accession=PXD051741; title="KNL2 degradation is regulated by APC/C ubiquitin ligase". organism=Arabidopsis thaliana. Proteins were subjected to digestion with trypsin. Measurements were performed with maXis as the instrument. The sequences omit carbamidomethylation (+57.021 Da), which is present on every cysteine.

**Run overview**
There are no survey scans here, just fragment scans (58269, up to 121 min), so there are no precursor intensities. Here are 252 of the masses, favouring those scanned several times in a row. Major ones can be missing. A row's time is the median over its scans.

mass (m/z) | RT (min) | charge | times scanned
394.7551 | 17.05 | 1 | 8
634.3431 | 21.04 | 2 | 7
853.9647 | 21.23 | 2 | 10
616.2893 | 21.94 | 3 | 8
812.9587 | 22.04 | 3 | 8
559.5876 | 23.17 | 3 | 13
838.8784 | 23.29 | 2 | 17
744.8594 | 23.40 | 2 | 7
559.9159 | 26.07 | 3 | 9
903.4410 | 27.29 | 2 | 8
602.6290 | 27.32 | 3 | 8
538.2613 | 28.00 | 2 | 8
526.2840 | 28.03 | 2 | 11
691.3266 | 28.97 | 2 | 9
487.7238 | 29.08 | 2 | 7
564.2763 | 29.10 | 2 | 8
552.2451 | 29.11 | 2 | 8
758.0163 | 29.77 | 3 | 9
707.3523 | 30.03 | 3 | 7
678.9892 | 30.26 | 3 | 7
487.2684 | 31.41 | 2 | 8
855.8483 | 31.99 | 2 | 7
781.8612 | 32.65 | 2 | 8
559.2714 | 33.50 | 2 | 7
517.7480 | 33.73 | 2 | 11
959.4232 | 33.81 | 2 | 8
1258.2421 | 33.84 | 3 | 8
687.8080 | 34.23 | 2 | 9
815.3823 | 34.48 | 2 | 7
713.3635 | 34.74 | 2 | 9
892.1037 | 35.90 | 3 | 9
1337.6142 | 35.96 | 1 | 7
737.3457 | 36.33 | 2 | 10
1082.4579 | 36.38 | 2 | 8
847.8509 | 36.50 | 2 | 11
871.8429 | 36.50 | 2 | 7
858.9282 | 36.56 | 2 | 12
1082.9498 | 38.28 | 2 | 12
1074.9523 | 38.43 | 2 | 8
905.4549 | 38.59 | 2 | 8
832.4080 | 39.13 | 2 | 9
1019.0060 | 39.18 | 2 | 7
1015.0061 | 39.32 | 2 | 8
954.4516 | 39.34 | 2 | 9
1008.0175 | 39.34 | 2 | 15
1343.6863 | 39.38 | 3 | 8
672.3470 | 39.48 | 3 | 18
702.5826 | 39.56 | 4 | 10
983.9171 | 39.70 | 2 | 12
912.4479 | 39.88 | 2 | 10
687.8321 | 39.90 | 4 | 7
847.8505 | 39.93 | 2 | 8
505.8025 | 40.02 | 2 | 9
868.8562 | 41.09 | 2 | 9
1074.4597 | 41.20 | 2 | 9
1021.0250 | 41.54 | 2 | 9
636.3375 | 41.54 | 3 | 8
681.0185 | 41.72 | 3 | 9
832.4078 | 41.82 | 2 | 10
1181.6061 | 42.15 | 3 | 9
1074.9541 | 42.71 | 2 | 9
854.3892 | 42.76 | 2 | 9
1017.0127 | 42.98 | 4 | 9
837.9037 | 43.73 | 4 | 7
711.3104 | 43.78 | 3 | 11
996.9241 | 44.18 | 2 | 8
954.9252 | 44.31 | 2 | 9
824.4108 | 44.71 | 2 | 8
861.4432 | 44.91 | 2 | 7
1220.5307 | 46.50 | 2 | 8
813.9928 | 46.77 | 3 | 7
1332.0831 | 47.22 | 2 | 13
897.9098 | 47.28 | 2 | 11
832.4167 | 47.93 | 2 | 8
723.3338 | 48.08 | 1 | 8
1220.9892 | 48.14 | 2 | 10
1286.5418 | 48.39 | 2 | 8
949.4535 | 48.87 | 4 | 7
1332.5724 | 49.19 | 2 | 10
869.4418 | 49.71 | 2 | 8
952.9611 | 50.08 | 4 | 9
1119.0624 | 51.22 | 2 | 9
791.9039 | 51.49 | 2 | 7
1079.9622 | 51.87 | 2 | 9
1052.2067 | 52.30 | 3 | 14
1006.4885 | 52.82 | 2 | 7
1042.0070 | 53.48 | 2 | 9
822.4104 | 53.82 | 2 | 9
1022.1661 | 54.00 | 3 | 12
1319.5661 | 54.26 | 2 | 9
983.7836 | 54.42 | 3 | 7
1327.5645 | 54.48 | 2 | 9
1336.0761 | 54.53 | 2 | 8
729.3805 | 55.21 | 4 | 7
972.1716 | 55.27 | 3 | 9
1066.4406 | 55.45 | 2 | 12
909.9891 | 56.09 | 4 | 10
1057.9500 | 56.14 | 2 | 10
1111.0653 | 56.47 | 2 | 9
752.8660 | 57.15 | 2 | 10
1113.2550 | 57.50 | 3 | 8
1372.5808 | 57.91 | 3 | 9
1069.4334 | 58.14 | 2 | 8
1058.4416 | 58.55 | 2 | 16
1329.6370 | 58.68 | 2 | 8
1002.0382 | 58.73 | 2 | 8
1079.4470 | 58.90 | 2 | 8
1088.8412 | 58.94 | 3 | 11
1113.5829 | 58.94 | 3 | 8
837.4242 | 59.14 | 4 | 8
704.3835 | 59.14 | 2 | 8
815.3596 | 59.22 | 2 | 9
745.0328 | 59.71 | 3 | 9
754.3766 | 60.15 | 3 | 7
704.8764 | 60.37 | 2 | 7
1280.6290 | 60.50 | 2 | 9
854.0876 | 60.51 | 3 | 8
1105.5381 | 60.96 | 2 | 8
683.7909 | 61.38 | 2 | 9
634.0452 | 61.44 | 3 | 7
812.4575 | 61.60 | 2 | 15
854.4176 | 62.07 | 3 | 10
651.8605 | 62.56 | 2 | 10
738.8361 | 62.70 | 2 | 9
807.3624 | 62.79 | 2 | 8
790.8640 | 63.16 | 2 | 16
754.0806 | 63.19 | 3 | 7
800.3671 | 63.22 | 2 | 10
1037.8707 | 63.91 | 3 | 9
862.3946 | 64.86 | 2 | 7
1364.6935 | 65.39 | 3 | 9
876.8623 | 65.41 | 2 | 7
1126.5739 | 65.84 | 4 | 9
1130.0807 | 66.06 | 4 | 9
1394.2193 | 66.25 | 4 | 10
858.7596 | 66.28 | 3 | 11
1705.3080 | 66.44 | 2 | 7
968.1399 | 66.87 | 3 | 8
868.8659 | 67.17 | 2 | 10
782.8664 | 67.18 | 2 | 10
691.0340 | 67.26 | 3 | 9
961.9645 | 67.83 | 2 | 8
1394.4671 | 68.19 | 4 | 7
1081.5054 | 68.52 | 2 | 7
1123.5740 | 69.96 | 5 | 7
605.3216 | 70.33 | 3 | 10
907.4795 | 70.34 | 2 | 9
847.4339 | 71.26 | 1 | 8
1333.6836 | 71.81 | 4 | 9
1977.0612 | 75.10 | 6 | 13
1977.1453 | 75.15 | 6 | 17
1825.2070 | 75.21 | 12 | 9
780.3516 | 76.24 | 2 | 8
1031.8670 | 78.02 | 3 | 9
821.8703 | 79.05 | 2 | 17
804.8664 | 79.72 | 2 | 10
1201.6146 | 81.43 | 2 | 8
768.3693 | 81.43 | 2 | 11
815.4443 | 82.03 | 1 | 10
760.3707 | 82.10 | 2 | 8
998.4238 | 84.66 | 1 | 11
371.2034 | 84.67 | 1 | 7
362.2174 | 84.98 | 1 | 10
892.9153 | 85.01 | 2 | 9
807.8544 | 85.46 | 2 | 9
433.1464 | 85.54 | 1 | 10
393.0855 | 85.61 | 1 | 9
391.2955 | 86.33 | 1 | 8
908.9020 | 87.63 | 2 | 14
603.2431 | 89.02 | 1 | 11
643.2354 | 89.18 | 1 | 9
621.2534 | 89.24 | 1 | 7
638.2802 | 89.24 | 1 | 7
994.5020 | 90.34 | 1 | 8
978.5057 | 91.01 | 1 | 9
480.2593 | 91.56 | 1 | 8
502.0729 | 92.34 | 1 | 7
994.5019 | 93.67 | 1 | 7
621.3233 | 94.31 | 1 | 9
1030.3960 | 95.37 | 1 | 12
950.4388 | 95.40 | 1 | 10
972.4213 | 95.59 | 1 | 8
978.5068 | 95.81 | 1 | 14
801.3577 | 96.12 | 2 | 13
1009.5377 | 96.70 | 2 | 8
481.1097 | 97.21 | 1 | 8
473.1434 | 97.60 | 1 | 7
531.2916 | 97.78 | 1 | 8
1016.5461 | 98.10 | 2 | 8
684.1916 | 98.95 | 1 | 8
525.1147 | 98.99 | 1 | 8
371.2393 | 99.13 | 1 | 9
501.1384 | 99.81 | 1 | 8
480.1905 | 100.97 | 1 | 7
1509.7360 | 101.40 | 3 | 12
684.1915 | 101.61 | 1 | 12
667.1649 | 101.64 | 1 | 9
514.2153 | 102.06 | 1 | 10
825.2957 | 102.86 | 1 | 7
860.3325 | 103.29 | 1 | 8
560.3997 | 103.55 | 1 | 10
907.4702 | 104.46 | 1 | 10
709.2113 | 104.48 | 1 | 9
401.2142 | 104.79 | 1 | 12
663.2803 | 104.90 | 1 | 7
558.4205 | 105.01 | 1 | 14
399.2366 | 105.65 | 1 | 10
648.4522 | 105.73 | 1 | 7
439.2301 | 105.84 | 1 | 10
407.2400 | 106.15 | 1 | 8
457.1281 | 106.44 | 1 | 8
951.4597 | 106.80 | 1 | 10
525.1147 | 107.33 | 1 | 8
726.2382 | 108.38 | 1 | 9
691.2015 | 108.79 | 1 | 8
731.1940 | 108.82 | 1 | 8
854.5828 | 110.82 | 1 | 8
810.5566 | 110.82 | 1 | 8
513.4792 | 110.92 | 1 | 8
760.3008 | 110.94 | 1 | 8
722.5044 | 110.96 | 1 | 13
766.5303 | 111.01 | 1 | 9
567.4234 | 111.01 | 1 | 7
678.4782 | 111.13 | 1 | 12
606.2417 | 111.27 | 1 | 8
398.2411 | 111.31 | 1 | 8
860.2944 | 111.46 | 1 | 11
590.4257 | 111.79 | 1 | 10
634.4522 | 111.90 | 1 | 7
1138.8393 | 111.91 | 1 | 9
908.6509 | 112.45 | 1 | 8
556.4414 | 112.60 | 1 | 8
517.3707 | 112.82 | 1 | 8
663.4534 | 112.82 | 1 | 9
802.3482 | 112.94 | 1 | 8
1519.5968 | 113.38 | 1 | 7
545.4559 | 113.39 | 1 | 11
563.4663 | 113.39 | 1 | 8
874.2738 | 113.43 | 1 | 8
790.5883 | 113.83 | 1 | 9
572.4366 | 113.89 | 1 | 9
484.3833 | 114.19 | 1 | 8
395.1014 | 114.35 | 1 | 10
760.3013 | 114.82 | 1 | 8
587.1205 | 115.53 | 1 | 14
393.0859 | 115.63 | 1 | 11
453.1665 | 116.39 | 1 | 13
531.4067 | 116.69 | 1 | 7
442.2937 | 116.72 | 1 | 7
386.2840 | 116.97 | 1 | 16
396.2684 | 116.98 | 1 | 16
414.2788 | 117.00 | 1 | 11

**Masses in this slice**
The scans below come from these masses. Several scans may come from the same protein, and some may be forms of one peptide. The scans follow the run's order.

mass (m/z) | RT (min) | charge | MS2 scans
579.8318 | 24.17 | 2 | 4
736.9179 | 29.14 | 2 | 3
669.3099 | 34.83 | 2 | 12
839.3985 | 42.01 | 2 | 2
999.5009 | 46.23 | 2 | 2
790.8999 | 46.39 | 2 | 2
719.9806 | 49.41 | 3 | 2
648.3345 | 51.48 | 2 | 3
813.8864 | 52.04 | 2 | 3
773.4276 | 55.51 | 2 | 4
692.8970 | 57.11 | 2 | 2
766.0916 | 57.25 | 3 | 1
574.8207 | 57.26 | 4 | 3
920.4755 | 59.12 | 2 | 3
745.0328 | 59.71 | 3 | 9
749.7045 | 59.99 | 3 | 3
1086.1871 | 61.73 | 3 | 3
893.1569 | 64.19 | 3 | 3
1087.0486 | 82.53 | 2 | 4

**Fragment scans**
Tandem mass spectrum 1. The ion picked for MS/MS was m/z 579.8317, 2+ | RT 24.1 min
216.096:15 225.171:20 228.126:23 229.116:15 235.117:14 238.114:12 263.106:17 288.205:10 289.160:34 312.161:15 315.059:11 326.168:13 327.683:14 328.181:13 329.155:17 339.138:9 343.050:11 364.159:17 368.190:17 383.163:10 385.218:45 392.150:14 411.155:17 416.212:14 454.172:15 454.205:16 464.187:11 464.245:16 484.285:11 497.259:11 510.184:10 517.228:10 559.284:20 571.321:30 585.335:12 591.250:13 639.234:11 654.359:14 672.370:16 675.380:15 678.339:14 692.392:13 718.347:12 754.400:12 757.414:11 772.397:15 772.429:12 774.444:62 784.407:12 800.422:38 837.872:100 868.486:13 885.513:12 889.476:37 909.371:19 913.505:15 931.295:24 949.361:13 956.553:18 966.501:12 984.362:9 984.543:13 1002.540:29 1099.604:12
Interpretation: RIDVTSQIAR
Chance of being right: 99%
Source protein: Dolichyl-diphosphooligosaccharide--protein glycosyltransferase subunit 1A (OST1A, Q9SFX3)
Fragment annotation: 774.444 = y7, 385.218 = b3, 800.422 = b7, 889.476 = y8, 571.321 = precursor-NH3 2+, 956.553 = a9, 368.190 = b3-NH3, 672.370 = b6, 913.505 = b8, 675.380 = y6, 416.212 = int. VTSQ, 654.359 = b6-H2O, 327.683 = b6-H2O 2+, 984.543 = b9, 885.513 = a8, 585.335 = b5, 772.429 = a7, 484.285 = b4, 757.414 = y7-NH3

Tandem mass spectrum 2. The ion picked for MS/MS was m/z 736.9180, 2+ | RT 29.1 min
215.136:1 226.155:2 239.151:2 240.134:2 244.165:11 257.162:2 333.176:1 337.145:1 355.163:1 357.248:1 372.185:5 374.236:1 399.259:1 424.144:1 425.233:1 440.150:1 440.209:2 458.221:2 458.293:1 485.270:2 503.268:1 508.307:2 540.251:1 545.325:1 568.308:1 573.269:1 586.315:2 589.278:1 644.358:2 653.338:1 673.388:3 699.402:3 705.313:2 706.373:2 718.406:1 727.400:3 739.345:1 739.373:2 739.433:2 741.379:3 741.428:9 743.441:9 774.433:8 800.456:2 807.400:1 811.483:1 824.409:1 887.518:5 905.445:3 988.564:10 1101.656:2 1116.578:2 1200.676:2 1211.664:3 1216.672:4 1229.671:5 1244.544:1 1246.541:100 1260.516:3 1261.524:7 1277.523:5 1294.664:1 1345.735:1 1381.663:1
Interpretation: KQDITITGASTLPK
Chance of being right: 99%
Source protein: Heat shock 70 kDa protein 7, chloroplastic (HSP70-7, Q9LTX9) (or a close relative)
Fragment annotation: 244.165 = y2, 988.564 = y10, 774.433 = y8, 1229.671 = b12, 372.185 = b3, 887.518 = y9, 1216.672 = y12, 1211.664 = b12-H2O, 699.402 = b6, 673.388 = y7, 485.270 = b4, 800.456 = b7, 226.155 = y2-H2O, 586.315 = b5, 240.134 = b2-NH3, 239.151 = b2-H2O, 458.221 = int. QDIT, 1116.578 = b11, 257.162 = b2, 1101.656 = y11, 458.293 = y4, 355.163 = b3-NH3, 545.325 = y5, 568.308 = b5-H2O, 357.248 = y3

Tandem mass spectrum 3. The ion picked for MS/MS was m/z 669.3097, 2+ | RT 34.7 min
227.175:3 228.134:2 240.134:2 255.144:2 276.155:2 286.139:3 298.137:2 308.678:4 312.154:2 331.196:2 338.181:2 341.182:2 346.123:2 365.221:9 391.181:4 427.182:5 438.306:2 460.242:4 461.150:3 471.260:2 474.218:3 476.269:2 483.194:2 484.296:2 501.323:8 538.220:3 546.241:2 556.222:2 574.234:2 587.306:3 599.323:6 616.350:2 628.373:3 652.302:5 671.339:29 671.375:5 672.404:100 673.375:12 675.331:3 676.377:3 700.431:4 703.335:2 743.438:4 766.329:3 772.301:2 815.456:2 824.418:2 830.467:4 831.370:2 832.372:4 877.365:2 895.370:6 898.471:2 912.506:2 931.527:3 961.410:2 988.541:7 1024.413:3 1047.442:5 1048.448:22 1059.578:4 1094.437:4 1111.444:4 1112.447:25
Interpretation: TFGSPWSNEPSK at M+1
Chance of being right: 40%
Source protein: NOT2/NOT3/NOT5 C-terminal domain-containing protein (AN1_LOCUS836, A0A654EIE3), if the peptide is right
Fragment annotation: 460.242 = y4, 331.196 = y3

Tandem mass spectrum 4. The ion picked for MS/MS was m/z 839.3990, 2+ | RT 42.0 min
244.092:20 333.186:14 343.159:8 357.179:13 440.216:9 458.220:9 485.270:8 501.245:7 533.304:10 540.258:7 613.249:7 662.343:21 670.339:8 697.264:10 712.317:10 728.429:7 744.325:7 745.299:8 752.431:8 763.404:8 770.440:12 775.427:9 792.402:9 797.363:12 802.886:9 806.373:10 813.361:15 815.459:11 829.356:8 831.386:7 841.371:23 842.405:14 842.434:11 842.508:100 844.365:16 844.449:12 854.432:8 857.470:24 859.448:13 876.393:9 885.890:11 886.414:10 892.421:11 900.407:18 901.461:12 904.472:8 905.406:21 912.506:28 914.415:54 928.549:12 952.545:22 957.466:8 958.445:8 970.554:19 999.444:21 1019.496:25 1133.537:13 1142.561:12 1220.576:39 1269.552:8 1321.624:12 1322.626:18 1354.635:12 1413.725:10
Interpretation: DGALTSNDELESISAR
Chance of being right: 99%
Source protein: Histone acetyltransferase GCN5 (HAG1, Q9AR19)
Fragment annotation: 1220.576 = y11, 1019.496 = y9, 662.343 = y6, 244.092 = b3, 1322.626 = y12 isotope, 333.186 = y3, 1133.537 = y10, 357.179 = b4, 1321.624 = y12, 533.304 = y5, 775.427 = y7, 458.220 = b5, 440.216 = b5-H2O, 904.472 = y8, 501.245 = y9-H2O 2+

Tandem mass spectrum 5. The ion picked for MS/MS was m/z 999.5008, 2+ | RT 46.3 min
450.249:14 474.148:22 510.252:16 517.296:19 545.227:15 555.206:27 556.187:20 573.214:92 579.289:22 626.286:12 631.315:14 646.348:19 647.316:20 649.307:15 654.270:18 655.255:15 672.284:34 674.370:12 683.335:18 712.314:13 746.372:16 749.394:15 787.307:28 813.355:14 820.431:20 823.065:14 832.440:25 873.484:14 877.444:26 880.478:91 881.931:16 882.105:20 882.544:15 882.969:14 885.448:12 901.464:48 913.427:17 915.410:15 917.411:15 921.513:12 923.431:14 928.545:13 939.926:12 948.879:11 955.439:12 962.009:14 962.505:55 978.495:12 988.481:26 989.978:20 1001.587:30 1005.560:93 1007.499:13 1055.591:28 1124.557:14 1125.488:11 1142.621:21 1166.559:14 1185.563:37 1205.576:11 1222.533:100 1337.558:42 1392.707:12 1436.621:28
Interpretation: NLQSYSYSPIVVHFESK
Chance of being right: 90%
Source protein: Dolichyl-diphosphooligosaccharide--protein glycosyltransferase subunit 1A (OST1A, Q9SFX3)
Fragment annotation: 1055.591 = y9, 1142.621 = y10, 647.316 = y5, 510.252 = y4, 746.372 = y6, 1392.707 = y12

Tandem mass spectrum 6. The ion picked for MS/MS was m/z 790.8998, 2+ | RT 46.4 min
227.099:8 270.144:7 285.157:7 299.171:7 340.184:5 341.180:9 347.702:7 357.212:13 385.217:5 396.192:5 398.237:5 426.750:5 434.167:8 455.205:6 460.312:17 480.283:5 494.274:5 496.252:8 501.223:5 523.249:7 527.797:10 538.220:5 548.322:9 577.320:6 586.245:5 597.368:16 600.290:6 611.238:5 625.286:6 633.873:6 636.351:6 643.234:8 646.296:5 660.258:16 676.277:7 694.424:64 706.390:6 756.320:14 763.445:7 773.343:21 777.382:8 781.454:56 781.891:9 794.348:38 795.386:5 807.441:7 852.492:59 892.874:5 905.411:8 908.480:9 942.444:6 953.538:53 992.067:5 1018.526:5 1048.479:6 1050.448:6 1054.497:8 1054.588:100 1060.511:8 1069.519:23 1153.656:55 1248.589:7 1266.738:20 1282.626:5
Interpretation: QAVVNPEN[Deamidated]TFFSVK
Chance of being right: 50%
Source protein: Heat shock 70 kDa protein 7, chloroplastic (HSP70-7, Q9LTX9) (or a close relative), if the peptide is right
Fragment annotation: 1069.519 = y9, 781.891 = precursor-H2O 2+, 1248.589 = b11, 299.171 = b3, 1282.626 = y11, 398.237 = b4, 494.274 = b5-H2O, 480.283 = y4

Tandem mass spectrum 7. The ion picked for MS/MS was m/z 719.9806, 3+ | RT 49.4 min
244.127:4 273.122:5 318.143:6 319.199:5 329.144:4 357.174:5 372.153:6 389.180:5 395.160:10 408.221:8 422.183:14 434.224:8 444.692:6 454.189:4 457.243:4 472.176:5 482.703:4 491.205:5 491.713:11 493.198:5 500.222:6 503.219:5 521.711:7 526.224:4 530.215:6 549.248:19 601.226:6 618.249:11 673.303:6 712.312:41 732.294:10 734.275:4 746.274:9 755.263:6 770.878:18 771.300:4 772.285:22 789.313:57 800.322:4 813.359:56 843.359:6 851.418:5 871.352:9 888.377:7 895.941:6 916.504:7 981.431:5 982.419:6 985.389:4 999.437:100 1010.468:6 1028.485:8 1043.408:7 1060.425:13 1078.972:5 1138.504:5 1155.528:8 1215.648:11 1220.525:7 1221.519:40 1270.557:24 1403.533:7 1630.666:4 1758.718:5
Interpretation: [Delta:H(2)C(2)]-QYANDNGVDGVWTYDDATK
Chance of being right: 85%
Source protein: Immunoglobulin G-binding protein G (spg, P06654, Streptococcus sp.), a common contaminant
Fragment annotation: 999.437 = y8, 789.313 = b7, 813.359 = y7, 712.312 = y6, 1270.557 = y11, 772.285 = b7-NH3, 549.248 = y5, 1060.425 = b10, 618.249 = b5, 491.713 = y8-NH3 2+, 732.294 = b6, 871.352 = b8-NH3, 1155.528 = y10, 434.224 = y4, 888.377 = b8, 1043.408 = b10-NH3, 318.143 = b2, 372.153 = b3-NH3, 982.419 = y8-NH3, 500.222 = y8 2+, 601.226 = b5-NH3, 981.431 = y8-H2O, 1138.504 = y10-NH3, 503.219 = b4, 319.199 = y3, 389.180 = b3, 985.389 = b9-H2O, 329.144 = int. GVDG, 771.300 = b7-H2O

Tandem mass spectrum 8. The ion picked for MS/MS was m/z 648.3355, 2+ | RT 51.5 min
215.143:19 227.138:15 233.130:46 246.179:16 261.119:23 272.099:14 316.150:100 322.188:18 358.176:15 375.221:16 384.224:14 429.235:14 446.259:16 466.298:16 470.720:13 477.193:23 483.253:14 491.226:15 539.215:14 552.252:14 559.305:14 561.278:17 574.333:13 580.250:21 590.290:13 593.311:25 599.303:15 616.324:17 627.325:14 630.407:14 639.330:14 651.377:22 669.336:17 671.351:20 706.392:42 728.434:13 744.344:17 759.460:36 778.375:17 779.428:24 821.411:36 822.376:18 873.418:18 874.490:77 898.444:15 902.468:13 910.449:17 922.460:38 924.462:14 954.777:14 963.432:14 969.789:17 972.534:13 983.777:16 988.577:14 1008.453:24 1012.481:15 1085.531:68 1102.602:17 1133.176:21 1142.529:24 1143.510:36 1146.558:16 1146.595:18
Interpretation: LPYTDLSSMIR
Chance of being right: 99%
Source protein: Histone acetyltransferase GCN5 (HAG1, Q9AR19)
Fragment annotation: 1085.531 = y9, 706.392 = y6, 922.460 = y8, 821.411 = y7, 593.311 = y5, 1008.453 = b9, 639.330 = precursor-H2O 2+, 590.290 = b5

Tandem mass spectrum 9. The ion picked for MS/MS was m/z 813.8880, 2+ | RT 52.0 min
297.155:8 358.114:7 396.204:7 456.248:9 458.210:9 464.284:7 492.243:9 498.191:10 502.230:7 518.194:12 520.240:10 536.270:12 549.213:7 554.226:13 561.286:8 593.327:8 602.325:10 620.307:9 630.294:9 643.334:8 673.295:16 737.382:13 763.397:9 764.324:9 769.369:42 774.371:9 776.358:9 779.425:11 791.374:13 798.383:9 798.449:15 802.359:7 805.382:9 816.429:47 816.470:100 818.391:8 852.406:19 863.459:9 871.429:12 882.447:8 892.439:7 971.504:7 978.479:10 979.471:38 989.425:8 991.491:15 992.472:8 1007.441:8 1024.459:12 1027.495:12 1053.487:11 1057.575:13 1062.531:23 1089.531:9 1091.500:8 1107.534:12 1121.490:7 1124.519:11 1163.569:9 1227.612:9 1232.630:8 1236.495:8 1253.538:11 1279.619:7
Interpretation: SGFDLQSEEM[Oxidation]NLLK
Chance of being right: 90%
Source protein: Prefoldin chaperone subunit family protein (At5g27330, F4K498)
Fragment annotation: 979.471 = y8, 1107.534 = y9, 520.240 = b5, 763.397 = y6, 492.243 = a5, 502.230 = b5-H2O, 892.439 = y7

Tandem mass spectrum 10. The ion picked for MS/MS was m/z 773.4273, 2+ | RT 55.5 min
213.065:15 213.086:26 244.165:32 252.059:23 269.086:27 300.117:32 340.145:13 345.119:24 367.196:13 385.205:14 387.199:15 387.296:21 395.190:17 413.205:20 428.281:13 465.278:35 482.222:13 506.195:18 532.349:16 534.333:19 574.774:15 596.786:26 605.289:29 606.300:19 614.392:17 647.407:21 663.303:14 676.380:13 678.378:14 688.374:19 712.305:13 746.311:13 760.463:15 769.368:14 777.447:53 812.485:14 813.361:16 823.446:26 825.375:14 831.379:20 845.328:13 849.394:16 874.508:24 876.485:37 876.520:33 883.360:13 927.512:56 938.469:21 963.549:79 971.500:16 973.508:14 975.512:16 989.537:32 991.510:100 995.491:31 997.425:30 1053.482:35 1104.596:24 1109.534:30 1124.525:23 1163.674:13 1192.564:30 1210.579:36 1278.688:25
Interpretation: GLPDSISVYSVALPK
Chance of being right: 99%
Source protein: Dolichyl-diphosphooligosaccharide--protein glycosyltransferase subunit 1A (OST1A, Q9SFX3)
Fragment annotation: 963.549 = y9, 777.447 = y7, 876.520 = y8, 244.165 = y2, 1278.688 = y12, 688.374 = y13 2+, 614.392 = y6, 428.281 = y4, 1163.674 = y11

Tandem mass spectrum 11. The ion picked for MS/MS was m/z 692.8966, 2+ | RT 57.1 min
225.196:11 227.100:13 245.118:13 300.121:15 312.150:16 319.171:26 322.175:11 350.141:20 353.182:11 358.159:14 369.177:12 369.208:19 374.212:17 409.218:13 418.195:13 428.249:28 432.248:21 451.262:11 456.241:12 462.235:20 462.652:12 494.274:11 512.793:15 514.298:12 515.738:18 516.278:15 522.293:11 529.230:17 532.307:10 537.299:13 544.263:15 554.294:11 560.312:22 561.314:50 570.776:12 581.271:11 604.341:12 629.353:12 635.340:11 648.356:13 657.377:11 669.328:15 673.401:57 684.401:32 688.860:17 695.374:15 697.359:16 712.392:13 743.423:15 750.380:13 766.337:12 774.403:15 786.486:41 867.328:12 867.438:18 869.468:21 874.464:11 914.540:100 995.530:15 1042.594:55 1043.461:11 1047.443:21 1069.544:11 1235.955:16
Interpretation: GTALQQLLQLSGR
Chance of being right: 99%
Source protein: Small-subunit processome Utp12 domain-containing protein (AXX17_At5g10940, A0A178UCI2)
Fragment annotation: 914.540 = y8, 673.401 = y6, 1042.594 = y9, 786.486 = y7, 684.401 = a7, 319.171 = y3, 560.312 = y5, 432.248 = y4, 512.793 = y9-H2O 2+, 695.374 = b7-NH3, 712.392 = b7

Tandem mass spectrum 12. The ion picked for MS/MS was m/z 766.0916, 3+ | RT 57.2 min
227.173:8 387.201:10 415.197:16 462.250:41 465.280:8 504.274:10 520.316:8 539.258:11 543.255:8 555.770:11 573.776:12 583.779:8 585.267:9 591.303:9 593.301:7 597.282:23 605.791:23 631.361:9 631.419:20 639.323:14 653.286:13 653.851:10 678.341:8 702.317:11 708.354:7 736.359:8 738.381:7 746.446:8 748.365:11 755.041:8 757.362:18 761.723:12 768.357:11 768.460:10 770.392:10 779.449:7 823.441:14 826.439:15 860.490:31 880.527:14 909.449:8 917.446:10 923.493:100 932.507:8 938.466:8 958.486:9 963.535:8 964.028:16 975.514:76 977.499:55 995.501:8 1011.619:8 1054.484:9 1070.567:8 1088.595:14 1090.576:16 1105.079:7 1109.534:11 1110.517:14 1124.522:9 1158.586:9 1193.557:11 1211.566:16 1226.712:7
Interpretation: ELKPLLGFLQSFPSASHISPK
Chance of being right: 90%
Source protein: Dolichyl-diphosphooligosaccharide--protein glycosyltransferase subunit 1A (OST1A, Q9SFX3)
Fragment annotation: 923.493 = y9, 462.250 = y9 2+, 964.028 = y18 2+ isotope, 826.439 = y8, 880.527 = b8-H2O, 1011.619 = b9, 1070.567 = y10, 963.535 = y18 2+, 1226.712 = b11, 593.301 = int. PSASHI

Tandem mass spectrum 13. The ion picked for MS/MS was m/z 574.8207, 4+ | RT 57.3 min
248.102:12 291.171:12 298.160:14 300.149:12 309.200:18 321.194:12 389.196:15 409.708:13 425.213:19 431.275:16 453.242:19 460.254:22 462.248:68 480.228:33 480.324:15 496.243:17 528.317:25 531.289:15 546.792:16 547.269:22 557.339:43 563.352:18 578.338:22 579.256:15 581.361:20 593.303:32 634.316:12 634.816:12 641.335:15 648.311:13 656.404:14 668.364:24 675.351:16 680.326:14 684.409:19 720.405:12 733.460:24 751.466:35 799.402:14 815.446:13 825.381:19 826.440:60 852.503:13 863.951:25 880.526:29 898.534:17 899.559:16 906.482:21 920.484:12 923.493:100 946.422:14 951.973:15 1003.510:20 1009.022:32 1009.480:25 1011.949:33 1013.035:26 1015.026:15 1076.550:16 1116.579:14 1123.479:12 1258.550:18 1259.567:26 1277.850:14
Same neutral mass as scan 12, in a different charge state and at about the same time. Shared peaks include scan 12's y8, y9 and y9 2+.
Interpretation: ELKPLLGFLQSFPSASHISPK
Chance of being right: 90%
Source protein: Dolichyl-diphosphooligosaccharide--protein glycosyltransferase subunit 1A (OST1A, Q9SFX3)
Fragment annotation: 923.493 = y9, 462.248 = y9 2+, 826.440 = y8, 751.466 = b7, 593.303 = int. PSASHI, 880.526 = b8-H2O, 528.317 = int. PLLGF, 668.364 = y6, 733.460 = b7-H2O, 906.482 = y17-NH3 2+, 581.361 = b5, 453.242 = y9-H2O 2+, 425.213 = int. SHIS, 563.352 = b5-H2O, 898.534 = b8, 291.171 = y5 2+, 634.816 = y12-NH3 2+, 634.316 = y12-H2O 2+

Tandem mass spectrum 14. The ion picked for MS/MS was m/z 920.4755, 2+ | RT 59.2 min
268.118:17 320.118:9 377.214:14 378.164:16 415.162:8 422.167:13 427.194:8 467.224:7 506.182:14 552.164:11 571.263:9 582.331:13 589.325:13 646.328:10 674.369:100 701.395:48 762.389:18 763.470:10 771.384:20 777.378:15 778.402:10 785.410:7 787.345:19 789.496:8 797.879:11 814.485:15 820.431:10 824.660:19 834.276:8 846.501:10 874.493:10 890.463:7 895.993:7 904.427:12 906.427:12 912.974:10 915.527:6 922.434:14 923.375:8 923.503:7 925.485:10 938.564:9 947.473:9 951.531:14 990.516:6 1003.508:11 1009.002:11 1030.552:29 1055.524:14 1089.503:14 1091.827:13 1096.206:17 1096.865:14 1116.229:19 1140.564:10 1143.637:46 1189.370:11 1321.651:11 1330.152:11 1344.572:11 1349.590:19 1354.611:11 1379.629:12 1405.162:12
Interpretation: TEFYGVLDTLPQVTTR
Chance of being right: 90%
Source protein: hypothetical protein (AT9943_LOCUS23146, A0A7G2FJ62)
Fragment annotation: 701.395 = y6, 1143.637 = y10, 1030.552 = y9, 378.164 = b3, 814.485 = y7, 377.214 = y3, 915.527 = y8

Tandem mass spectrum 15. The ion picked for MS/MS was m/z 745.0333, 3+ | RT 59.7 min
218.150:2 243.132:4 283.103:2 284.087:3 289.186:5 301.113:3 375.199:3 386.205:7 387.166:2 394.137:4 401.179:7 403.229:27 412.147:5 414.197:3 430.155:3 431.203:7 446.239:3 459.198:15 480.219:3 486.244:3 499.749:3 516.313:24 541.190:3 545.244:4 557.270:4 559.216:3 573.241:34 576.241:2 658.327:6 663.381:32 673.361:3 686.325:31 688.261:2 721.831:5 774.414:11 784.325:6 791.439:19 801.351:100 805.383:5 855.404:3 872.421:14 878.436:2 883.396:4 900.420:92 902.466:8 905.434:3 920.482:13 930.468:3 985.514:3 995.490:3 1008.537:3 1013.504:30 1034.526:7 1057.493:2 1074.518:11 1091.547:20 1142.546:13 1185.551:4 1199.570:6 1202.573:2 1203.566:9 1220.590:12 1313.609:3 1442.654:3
Interpretation: MLDNMVVPLENGDVDVTMLK
Chance of being right: 80%
Could also be: MLDNMVPVLENGDVDVTMLK (5%)
Two adjacent residues could be the other way round.
Source protein: Nicotinate-nucleotide pyrophosphorylase [carboxylating], chloroplastic (QPT, Q9ZU32), if the peptide is right
Fragment annotation (first sequence): 900.420 = b8, 1013.504 = b9, 403.229 = y7 2+, 1091.547 = y10, 1142.546 = b10, 920.482 = y8, 1220.590 = y11, 1074.518 = y10-NH3, 1203.566 = y11-NH3, 902.466 = y8-H2O, 658.327 = y12-H2O 2+, 883.396 = b8-NH3, 301.113 = int. ENG, 1313.609 = b12, 995.490 = b9-H2O, 985.514 = a9, 414.197 = int. LENG, 283.103 = int. ENG-H2O, 1202.573 = y11-H2O

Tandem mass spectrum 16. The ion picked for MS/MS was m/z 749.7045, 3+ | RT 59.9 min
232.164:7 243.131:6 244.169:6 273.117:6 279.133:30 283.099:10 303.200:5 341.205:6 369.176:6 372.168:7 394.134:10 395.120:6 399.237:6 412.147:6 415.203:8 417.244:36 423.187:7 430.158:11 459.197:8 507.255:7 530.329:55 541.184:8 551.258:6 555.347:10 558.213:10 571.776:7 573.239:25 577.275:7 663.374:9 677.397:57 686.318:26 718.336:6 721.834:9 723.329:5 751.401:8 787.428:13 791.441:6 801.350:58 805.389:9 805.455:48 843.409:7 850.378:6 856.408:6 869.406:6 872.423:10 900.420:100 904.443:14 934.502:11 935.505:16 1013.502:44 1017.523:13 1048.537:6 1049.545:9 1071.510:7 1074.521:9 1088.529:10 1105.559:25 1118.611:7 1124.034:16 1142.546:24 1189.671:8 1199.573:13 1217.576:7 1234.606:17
Interpretation: no peptide assigned

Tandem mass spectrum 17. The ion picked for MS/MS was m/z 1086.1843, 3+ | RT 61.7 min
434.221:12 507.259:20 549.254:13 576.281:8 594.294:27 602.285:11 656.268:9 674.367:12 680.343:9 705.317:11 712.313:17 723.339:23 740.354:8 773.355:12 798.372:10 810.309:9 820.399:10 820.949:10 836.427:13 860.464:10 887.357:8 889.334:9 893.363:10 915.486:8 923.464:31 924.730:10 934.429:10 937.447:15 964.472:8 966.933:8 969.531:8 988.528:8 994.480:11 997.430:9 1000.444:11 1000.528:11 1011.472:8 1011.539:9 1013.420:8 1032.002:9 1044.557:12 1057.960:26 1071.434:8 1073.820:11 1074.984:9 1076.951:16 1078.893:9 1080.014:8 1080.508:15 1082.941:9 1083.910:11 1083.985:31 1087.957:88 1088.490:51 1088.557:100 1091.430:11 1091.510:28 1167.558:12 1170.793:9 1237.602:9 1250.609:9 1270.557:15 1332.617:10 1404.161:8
Interpretation: LNPNYLQLHGDDVYYTLENASLESGFQR
Chance of being right: 90%
Source protein: hypothetical protein (AT9943_LOCUS23146, A0A7G2FJ62)
Fragment annotation: 923.464 = y8, 1091.510 = y10-NH3, 594.294 = y5, 723.339 = y6, 507.259 = y4, 1080.508 = precursor-NH3 3+, 836.427 = y7, 1167.558 = b20 2+, 994.480 = y9, 602.285 = b5, 1237.602 = y11, 740.354 = b13 2+, 1404.161 = b25 2+, 576.281 = y5-H2O

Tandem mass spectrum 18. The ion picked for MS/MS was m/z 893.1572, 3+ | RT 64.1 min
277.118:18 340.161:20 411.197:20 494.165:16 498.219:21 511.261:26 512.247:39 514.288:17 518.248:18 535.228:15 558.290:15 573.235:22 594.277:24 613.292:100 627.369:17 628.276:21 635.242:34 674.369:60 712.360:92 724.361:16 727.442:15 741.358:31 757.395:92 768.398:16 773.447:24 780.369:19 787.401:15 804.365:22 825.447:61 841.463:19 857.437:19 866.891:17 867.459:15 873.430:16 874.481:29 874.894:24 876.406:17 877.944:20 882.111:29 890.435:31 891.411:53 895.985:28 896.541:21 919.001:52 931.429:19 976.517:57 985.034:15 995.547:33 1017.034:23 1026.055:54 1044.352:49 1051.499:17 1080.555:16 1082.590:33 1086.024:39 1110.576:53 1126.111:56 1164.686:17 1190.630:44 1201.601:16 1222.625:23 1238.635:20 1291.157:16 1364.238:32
Interpretation: ALLESLVDPLLPSKPTDDLPSTSIR
Chance of being right: 90%
Source protein: T21E18.2 protein (T21E18.2, Q9LNE9)
Fragment annotation: 757.395 = y14 2+, 976.517 = y18 2+, 1126.111 = y21 2+, 1026.055 = y19 2+, 919.001 = y17 2+, 1190.630 = y22 2+, 1082.590 = y20 2+, 773.447 = y7, 1017.034 = y19-H2O 2+, 841.463 = b8, 1164.686 = b11, 514.288 = b5, 627.369 = b6, 1201.601 = y11

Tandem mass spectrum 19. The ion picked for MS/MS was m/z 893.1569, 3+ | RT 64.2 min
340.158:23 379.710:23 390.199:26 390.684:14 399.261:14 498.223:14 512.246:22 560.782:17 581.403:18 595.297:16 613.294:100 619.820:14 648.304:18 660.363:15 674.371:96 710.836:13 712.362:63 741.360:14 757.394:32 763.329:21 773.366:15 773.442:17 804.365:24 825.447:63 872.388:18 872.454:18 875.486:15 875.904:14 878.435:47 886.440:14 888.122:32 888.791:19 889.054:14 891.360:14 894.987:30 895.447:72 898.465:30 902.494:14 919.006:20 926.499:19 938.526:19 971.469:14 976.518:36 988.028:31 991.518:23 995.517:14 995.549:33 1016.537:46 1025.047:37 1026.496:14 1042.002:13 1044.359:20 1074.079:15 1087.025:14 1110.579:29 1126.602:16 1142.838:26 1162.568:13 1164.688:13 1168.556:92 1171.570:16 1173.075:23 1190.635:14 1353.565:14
The same precursor as scan 18 and at about the same time. Recurring here: scan 18's b11, y7, y14 2+, y17 2+, y18 2+ and y22 2+.
Interpretation: ALLESLVDPLLPSKPTDDLPSTSIR
Chance of being right: 90%
Source protein: T21E18.2 protein (T21E18.2, Q9LNE9)
Fragment annotation: 976.518 = y18 2+, 757.394 = y14 2+, 919.006 = y17 2+, 938.526 = b9, 773.442 = y7, 660.363 = y6, 1074.079 = y20-NH3 2+, 1190.635 = y22 2+, 1164.688 = b11

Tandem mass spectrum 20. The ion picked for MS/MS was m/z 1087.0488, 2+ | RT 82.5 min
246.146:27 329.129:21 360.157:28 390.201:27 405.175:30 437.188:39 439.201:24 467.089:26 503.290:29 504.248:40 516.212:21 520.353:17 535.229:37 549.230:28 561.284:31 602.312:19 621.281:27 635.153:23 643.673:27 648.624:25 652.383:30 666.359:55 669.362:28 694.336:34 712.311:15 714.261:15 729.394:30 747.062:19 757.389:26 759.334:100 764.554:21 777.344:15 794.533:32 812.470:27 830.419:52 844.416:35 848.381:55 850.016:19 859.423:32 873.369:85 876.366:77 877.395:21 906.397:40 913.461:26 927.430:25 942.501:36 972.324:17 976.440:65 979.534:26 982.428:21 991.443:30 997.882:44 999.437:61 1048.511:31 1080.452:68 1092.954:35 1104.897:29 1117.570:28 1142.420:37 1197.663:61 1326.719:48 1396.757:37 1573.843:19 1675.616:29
Interpretation: [Acetyl]-ATATM[Oxidation]ATAAGAAALLYYTLNR
Chance of being right: 90%
Source protein: Sn1-specific diacylglycerol lipase alpha (AXX17_At3g14600, A0A178VMV7)
Fragment annotation: 759.334 = b8-H2O, 976.440 = b11, 1197.663 = y10, 666.359 = y5, 848.381 = b9, 1396.757 = y13, 942.501 = y7, 503.290 = y4, 516.212 = b5-H2O, 777.344 = b8

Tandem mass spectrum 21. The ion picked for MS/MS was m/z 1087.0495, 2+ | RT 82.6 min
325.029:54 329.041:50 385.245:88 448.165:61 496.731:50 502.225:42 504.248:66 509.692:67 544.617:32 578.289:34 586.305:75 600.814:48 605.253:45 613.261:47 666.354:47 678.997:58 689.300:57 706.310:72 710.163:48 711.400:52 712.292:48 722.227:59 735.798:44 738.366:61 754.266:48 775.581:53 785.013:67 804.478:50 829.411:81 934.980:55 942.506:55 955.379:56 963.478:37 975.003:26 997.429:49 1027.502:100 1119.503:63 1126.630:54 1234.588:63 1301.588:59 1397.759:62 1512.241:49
Interpretation: [Acetyl]-ATATM[Oxidation]ATAAGAAALLYYTLNR
Chance of being right: 90%
Source protein: Sn1-specific diacylglycerol lipase alpha (AXX17_At3g14600, A0A178VMV7)
Fragment annotation: 829.411 = y6, 706.310 = b7, 942.506 = y7, 1126.630 = y9, 666.354 = y5, 605.253 = b6

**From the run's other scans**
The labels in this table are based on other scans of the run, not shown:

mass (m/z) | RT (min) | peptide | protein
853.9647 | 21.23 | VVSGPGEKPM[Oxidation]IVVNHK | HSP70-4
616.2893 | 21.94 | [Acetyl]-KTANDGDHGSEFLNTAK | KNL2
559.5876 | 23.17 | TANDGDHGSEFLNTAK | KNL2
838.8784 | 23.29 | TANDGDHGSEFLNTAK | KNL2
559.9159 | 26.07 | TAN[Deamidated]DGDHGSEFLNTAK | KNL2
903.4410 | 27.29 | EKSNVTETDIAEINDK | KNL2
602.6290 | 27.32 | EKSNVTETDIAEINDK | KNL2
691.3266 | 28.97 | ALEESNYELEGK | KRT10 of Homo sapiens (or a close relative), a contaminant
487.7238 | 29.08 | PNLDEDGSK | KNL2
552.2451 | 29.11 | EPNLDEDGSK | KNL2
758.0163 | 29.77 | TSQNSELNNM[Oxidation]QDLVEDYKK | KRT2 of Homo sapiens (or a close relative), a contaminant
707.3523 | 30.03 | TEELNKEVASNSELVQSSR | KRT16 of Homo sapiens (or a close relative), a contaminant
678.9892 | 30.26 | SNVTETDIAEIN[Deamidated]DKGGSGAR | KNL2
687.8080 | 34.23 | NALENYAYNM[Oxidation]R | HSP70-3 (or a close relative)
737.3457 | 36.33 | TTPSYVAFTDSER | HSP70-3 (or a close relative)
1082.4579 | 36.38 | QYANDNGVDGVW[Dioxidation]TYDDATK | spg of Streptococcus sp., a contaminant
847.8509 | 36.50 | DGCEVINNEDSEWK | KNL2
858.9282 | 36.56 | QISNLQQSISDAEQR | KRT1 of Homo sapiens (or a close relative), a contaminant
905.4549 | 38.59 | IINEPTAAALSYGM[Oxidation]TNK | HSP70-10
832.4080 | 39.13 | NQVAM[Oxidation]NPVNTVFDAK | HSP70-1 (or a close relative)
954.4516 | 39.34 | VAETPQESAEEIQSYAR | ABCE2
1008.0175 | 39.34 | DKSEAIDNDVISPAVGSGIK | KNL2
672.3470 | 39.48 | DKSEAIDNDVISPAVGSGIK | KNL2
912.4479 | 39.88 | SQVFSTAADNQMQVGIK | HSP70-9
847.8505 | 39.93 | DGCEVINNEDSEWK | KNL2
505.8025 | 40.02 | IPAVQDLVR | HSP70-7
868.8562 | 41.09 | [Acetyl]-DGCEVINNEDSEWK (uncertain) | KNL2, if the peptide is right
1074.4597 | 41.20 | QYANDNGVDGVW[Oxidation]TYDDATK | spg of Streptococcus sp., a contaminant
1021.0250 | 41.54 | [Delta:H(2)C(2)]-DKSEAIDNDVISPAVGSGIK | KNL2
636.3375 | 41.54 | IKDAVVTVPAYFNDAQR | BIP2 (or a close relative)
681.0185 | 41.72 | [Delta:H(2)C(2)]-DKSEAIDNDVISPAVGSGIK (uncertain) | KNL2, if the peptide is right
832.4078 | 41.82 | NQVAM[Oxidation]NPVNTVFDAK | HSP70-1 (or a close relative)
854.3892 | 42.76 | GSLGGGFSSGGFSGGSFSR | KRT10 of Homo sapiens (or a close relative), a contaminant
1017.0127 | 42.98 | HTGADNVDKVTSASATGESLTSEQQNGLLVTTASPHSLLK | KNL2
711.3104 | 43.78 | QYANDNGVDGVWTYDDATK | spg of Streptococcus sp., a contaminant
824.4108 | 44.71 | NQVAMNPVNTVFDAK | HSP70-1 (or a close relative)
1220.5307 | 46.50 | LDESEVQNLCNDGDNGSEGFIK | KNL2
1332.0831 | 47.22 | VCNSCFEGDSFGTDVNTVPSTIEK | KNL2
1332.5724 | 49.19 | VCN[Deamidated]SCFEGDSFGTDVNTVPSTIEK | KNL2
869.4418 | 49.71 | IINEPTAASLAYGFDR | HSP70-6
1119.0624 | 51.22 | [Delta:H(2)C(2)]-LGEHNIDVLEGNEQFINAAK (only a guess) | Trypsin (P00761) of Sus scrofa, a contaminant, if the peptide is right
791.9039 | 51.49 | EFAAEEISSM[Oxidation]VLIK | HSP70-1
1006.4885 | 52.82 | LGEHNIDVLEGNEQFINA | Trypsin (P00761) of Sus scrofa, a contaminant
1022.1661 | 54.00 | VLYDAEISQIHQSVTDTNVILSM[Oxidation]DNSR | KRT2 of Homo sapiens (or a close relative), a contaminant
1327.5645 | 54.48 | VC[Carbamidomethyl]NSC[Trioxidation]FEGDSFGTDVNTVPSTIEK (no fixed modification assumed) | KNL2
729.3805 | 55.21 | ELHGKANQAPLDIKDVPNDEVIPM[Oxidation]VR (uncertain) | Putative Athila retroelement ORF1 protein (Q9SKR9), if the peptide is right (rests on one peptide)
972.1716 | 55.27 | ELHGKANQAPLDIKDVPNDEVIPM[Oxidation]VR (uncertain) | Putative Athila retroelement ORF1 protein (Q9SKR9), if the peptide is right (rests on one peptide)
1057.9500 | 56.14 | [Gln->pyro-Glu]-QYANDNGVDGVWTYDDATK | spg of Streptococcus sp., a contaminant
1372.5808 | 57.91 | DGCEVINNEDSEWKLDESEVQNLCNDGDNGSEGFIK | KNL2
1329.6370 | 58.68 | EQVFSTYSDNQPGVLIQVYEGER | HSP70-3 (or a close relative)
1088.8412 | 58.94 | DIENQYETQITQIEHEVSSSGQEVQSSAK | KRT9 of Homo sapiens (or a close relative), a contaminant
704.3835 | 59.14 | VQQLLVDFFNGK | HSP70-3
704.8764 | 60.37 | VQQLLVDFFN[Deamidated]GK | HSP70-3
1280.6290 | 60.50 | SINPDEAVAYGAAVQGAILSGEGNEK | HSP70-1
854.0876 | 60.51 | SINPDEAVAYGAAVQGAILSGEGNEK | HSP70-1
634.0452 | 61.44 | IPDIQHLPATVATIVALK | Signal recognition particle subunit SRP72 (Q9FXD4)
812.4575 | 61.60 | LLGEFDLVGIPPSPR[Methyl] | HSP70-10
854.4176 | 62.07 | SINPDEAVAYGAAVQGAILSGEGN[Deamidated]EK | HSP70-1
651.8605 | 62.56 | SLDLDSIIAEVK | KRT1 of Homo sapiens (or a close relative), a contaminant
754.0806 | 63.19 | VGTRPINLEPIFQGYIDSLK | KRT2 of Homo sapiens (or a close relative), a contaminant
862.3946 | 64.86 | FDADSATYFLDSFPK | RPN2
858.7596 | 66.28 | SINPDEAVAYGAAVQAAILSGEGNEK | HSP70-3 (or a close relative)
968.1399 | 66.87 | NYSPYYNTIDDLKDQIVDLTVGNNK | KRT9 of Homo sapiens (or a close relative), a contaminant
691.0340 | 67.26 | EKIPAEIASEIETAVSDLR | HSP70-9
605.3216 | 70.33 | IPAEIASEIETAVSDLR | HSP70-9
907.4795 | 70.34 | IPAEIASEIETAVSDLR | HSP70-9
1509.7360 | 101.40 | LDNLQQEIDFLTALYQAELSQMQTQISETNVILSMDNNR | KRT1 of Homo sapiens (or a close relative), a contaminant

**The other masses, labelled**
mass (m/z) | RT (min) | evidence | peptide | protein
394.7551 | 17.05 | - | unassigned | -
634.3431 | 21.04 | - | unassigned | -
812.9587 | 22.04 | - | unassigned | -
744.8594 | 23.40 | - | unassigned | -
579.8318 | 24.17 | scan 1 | RIDVTSQIAR | OST1A
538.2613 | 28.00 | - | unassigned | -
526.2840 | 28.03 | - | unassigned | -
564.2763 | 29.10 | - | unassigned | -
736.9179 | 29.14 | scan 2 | KQDITITGASTLPK | HSP70-7 (or a close relative)
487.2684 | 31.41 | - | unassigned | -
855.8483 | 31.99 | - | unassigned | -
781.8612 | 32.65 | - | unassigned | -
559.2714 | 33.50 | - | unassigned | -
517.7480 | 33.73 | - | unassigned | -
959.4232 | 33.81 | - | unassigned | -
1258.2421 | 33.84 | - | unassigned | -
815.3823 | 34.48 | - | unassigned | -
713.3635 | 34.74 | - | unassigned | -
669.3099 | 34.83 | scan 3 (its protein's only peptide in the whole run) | TFGSPWSNEPSK at M+1 (only a guess) | NOT2/NOT3/NOT5 C-terminal domain-containing protein (A0A654EIE3), if the peptide is right (rests on one peptide)
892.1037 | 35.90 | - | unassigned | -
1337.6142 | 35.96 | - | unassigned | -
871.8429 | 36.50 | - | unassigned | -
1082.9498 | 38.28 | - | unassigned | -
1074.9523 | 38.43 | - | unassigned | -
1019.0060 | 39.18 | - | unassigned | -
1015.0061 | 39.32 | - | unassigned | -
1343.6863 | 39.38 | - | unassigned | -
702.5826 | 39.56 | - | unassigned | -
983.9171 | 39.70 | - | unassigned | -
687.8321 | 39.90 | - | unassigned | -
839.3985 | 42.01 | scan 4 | DGALTSNDELESISAR | HAG1
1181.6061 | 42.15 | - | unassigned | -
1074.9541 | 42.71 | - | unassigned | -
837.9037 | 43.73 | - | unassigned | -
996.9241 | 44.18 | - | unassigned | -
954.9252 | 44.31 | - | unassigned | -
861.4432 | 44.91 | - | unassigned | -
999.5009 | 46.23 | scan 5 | NLQSYSYSPIVVHFESK | OST1A
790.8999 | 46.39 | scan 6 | QAVVNPEN[Deamidated]TFFSVK (only a guess) | HSP70-7 (or a close relative), if the peptide is right
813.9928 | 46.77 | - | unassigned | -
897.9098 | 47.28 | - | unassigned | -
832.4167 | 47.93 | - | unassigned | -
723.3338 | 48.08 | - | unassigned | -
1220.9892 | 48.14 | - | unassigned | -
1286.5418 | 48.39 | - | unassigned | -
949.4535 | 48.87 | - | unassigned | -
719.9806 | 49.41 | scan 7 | [Delta:H(2)C(2)]-QYANDNGVDGVWTYDDATK | spg of Streptococcus sp., a contaminant
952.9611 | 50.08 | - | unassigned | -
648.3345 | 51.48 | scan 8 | LPYTDLSSMIR | HAG1
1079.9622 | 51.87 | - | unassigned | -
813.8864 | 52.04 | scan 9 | SGFDLQSEEM[Oxidation]NLLK | Prefoldin chaperone subunit family protein (F4K498)
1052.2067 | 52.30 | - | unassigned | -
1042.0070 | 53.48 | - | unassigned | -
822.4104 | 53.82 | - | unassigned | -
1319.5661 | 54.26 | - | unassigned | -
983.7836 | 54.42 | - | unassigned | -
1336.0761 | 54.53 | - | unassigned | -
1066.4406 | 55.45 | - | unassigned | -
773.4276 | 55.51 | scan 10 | GLPDSISVYSVALPK | OST1A
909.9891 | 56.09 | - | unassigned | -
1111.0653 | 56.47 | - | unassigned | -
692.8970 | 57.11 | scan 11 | GTALQQLLQLSGR | Small-subunit processome Utp12 domain-containing protein (A0A178UCI2)
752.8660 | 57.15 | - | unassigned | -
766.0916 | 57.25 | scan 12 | ELKPLLGFLQSFPSASHISPK | OST1A
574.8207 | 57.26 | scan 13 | ELKPLLGFLQSFPSASHISPK | OST1A
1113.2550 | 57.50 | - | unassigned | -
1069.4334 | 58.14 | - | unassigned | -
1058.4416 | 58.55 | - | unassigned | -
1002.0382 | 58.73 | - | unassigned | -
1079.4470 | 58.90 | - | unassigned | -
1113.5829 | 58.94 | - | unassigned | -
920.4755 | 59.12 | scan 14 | TEFYGVLDTLPQVTTR | hypothetical protein (A0A7G2FJ62)
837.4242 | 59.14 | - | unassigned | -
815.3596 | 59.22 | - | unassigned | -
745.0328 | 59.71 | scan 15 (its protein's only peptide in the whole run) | MLDNMVVPLENGDVDVTMLK (uncertain) | QPT, if the peptide is right (rests on one peptide)
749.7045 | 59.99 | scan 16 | unassigned | -
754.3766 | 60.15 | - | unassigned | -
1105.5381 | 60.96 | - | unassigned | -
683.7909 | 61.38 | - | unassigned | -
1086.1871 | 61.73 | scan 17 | LNPNYLQLHGDDVYYTLENASLESGFQR | hypothetical protein (A0A7G2FJ62)
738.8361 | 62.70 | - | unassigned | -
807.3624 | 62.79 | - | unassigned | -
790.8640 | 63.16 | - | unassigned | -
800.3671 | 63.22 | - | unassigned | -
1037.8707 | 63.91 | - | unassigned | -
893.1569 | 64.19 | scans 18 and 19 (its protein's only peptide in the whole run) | ALLESLVDPLLPSKPTDDLPSTSIR | T21E18.2 (rests on one peptide)
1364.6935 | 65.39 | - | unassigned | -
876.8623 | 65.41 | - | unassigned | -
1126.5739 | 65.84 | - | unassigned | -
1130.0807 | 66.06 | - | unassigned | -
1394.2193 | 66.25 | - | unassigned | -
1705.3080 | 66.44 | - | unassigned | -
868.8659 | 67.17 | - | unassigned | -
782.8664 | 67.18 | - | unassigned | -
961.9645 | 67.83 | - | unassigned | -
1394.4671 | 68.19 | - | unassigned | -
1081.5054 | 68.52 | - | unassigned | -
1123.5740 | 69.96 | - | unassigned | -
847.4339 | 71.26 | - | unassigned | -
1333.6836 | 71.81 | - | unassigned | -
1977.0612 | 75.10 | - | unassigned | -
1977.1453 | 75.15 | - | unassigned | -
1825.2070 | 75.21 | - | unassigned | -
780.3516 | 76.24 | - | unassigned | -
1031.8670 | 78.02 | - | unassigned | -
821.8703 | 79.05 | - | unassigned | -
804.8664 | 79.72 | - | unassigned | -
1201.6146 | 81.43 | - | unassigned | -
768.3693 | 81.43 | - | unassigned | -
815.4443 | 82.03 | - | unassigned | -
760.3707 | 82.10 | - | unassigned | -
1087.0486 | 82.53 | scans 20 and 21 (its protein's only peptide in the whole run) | [Acetyl]-ATATM[Oxidation]ATAAGAAALLYYTLNR | Sn1-specific diacylglycerol lipase alpha (A0A178VMV7) (rests on one peptide)
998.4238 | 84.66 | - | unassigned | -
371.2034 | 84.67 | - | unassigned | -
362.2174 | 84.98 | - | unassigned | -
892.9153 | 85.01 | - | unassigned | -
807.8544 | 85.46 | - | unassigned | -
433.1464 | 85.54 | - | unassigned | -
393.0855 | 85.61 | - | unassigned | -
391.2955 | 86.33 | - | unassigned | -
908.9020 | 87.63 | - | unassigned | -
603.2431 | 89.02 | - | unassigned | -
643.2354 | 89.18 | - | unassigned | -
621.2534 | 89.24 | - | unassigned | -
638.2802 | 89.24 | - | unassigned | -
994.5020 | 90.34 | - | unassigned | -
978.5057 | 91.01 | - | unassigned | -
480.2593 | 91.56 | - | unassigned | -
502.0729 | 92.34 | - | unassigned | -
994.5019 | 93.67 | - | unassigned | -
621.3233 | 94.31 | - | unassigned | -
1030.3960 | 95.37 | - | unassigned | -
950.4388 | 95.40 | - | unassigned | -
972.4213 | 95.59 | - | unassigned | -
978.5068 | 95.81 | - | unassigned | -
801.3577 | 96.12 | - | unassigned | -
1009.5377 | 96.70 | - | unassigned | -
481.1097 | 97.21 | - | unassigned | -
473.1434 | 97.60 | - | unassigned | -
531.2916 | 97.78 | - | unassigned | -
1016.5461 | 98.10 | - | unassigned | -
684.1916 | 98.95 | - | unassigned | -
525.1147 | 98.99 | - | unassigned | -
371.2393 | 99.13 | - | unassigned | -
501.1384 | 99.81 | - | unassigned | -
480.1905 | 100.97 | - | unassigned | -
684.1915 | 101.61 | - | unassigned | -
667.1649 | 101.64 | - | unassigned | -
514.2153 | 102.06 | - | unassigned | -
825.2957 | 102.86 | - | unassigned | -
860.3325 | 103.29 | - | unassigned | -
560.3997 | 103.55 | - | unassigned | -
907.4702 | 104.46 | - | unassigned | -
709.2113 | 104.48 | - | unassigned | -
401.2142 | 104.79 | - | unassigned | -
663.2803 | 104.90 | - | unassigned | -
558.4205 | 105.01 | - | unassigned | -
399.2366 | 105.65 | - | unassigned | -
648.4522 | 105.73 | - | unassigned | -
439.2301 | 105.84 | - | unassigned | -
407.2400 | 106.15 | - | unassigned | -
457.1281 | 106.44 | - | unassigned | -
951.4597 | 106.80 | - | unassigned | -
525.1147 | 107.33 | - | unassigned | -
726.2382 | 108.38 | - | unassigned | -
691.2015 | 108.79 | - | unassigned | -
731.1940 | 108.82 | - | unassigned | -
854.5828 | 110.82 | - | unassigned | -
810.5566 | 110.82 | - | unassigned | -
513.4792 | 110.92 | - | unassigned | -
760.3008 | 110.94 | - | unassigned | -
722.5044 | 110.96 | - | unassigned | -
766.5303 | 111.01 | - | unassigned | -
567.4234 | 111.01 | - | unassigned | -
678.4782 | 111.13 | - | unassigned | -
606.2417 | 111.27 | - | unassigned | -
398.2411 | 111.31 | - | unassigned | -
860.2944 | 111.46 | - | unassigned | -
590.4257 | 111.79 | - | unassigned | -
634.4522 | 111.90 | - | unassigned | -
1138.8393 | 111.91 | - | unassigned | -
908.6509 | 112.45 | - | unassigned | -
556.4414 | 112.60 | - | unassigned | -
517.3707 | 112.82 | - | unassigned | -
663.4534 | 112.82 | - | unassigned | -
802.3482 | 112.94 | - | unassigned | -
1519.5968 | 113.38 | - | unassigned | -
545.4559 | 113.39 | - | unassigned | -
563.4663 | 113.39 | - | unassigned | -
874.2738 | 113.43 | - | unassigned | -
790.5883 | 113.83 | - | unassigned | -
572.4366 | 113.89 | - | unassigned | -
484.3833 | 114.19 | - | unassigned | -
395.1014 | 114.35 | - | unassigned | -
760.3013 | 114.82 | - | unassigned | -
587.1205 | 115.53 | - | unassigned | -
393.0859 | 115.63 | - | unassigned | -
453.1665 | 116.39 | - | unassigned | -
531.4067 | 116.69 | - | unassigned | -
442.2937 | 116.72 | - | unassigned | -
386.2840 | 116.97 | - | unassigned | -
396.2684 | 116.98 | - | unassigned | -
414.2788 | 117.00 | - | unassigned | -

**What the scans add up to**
- Scans 1, 5, 10, 12 and 13: 4 peptides of Dolichyl-diphosphooligosaccharide--protein glycosyltransferase subunit 1A (OST1A, Q9SFX3). These scans cover residues 35-44, 104-118, 204-220 and 531-551 of its 614 residues.
- Scans 4 and 8: 2 peptides of Histone acetyltransferase GCN5 (HAG1, Q9AR19). These scans cover residues 71-86 and 374-384 of its 568 residues.
- Scans 14 and 17: 2 peptides of hypothetical protein (AT9943_LOCUS23146, A0A7G2FJ62). These scans cover residues 106-133 and 284-299 of its 614 residues.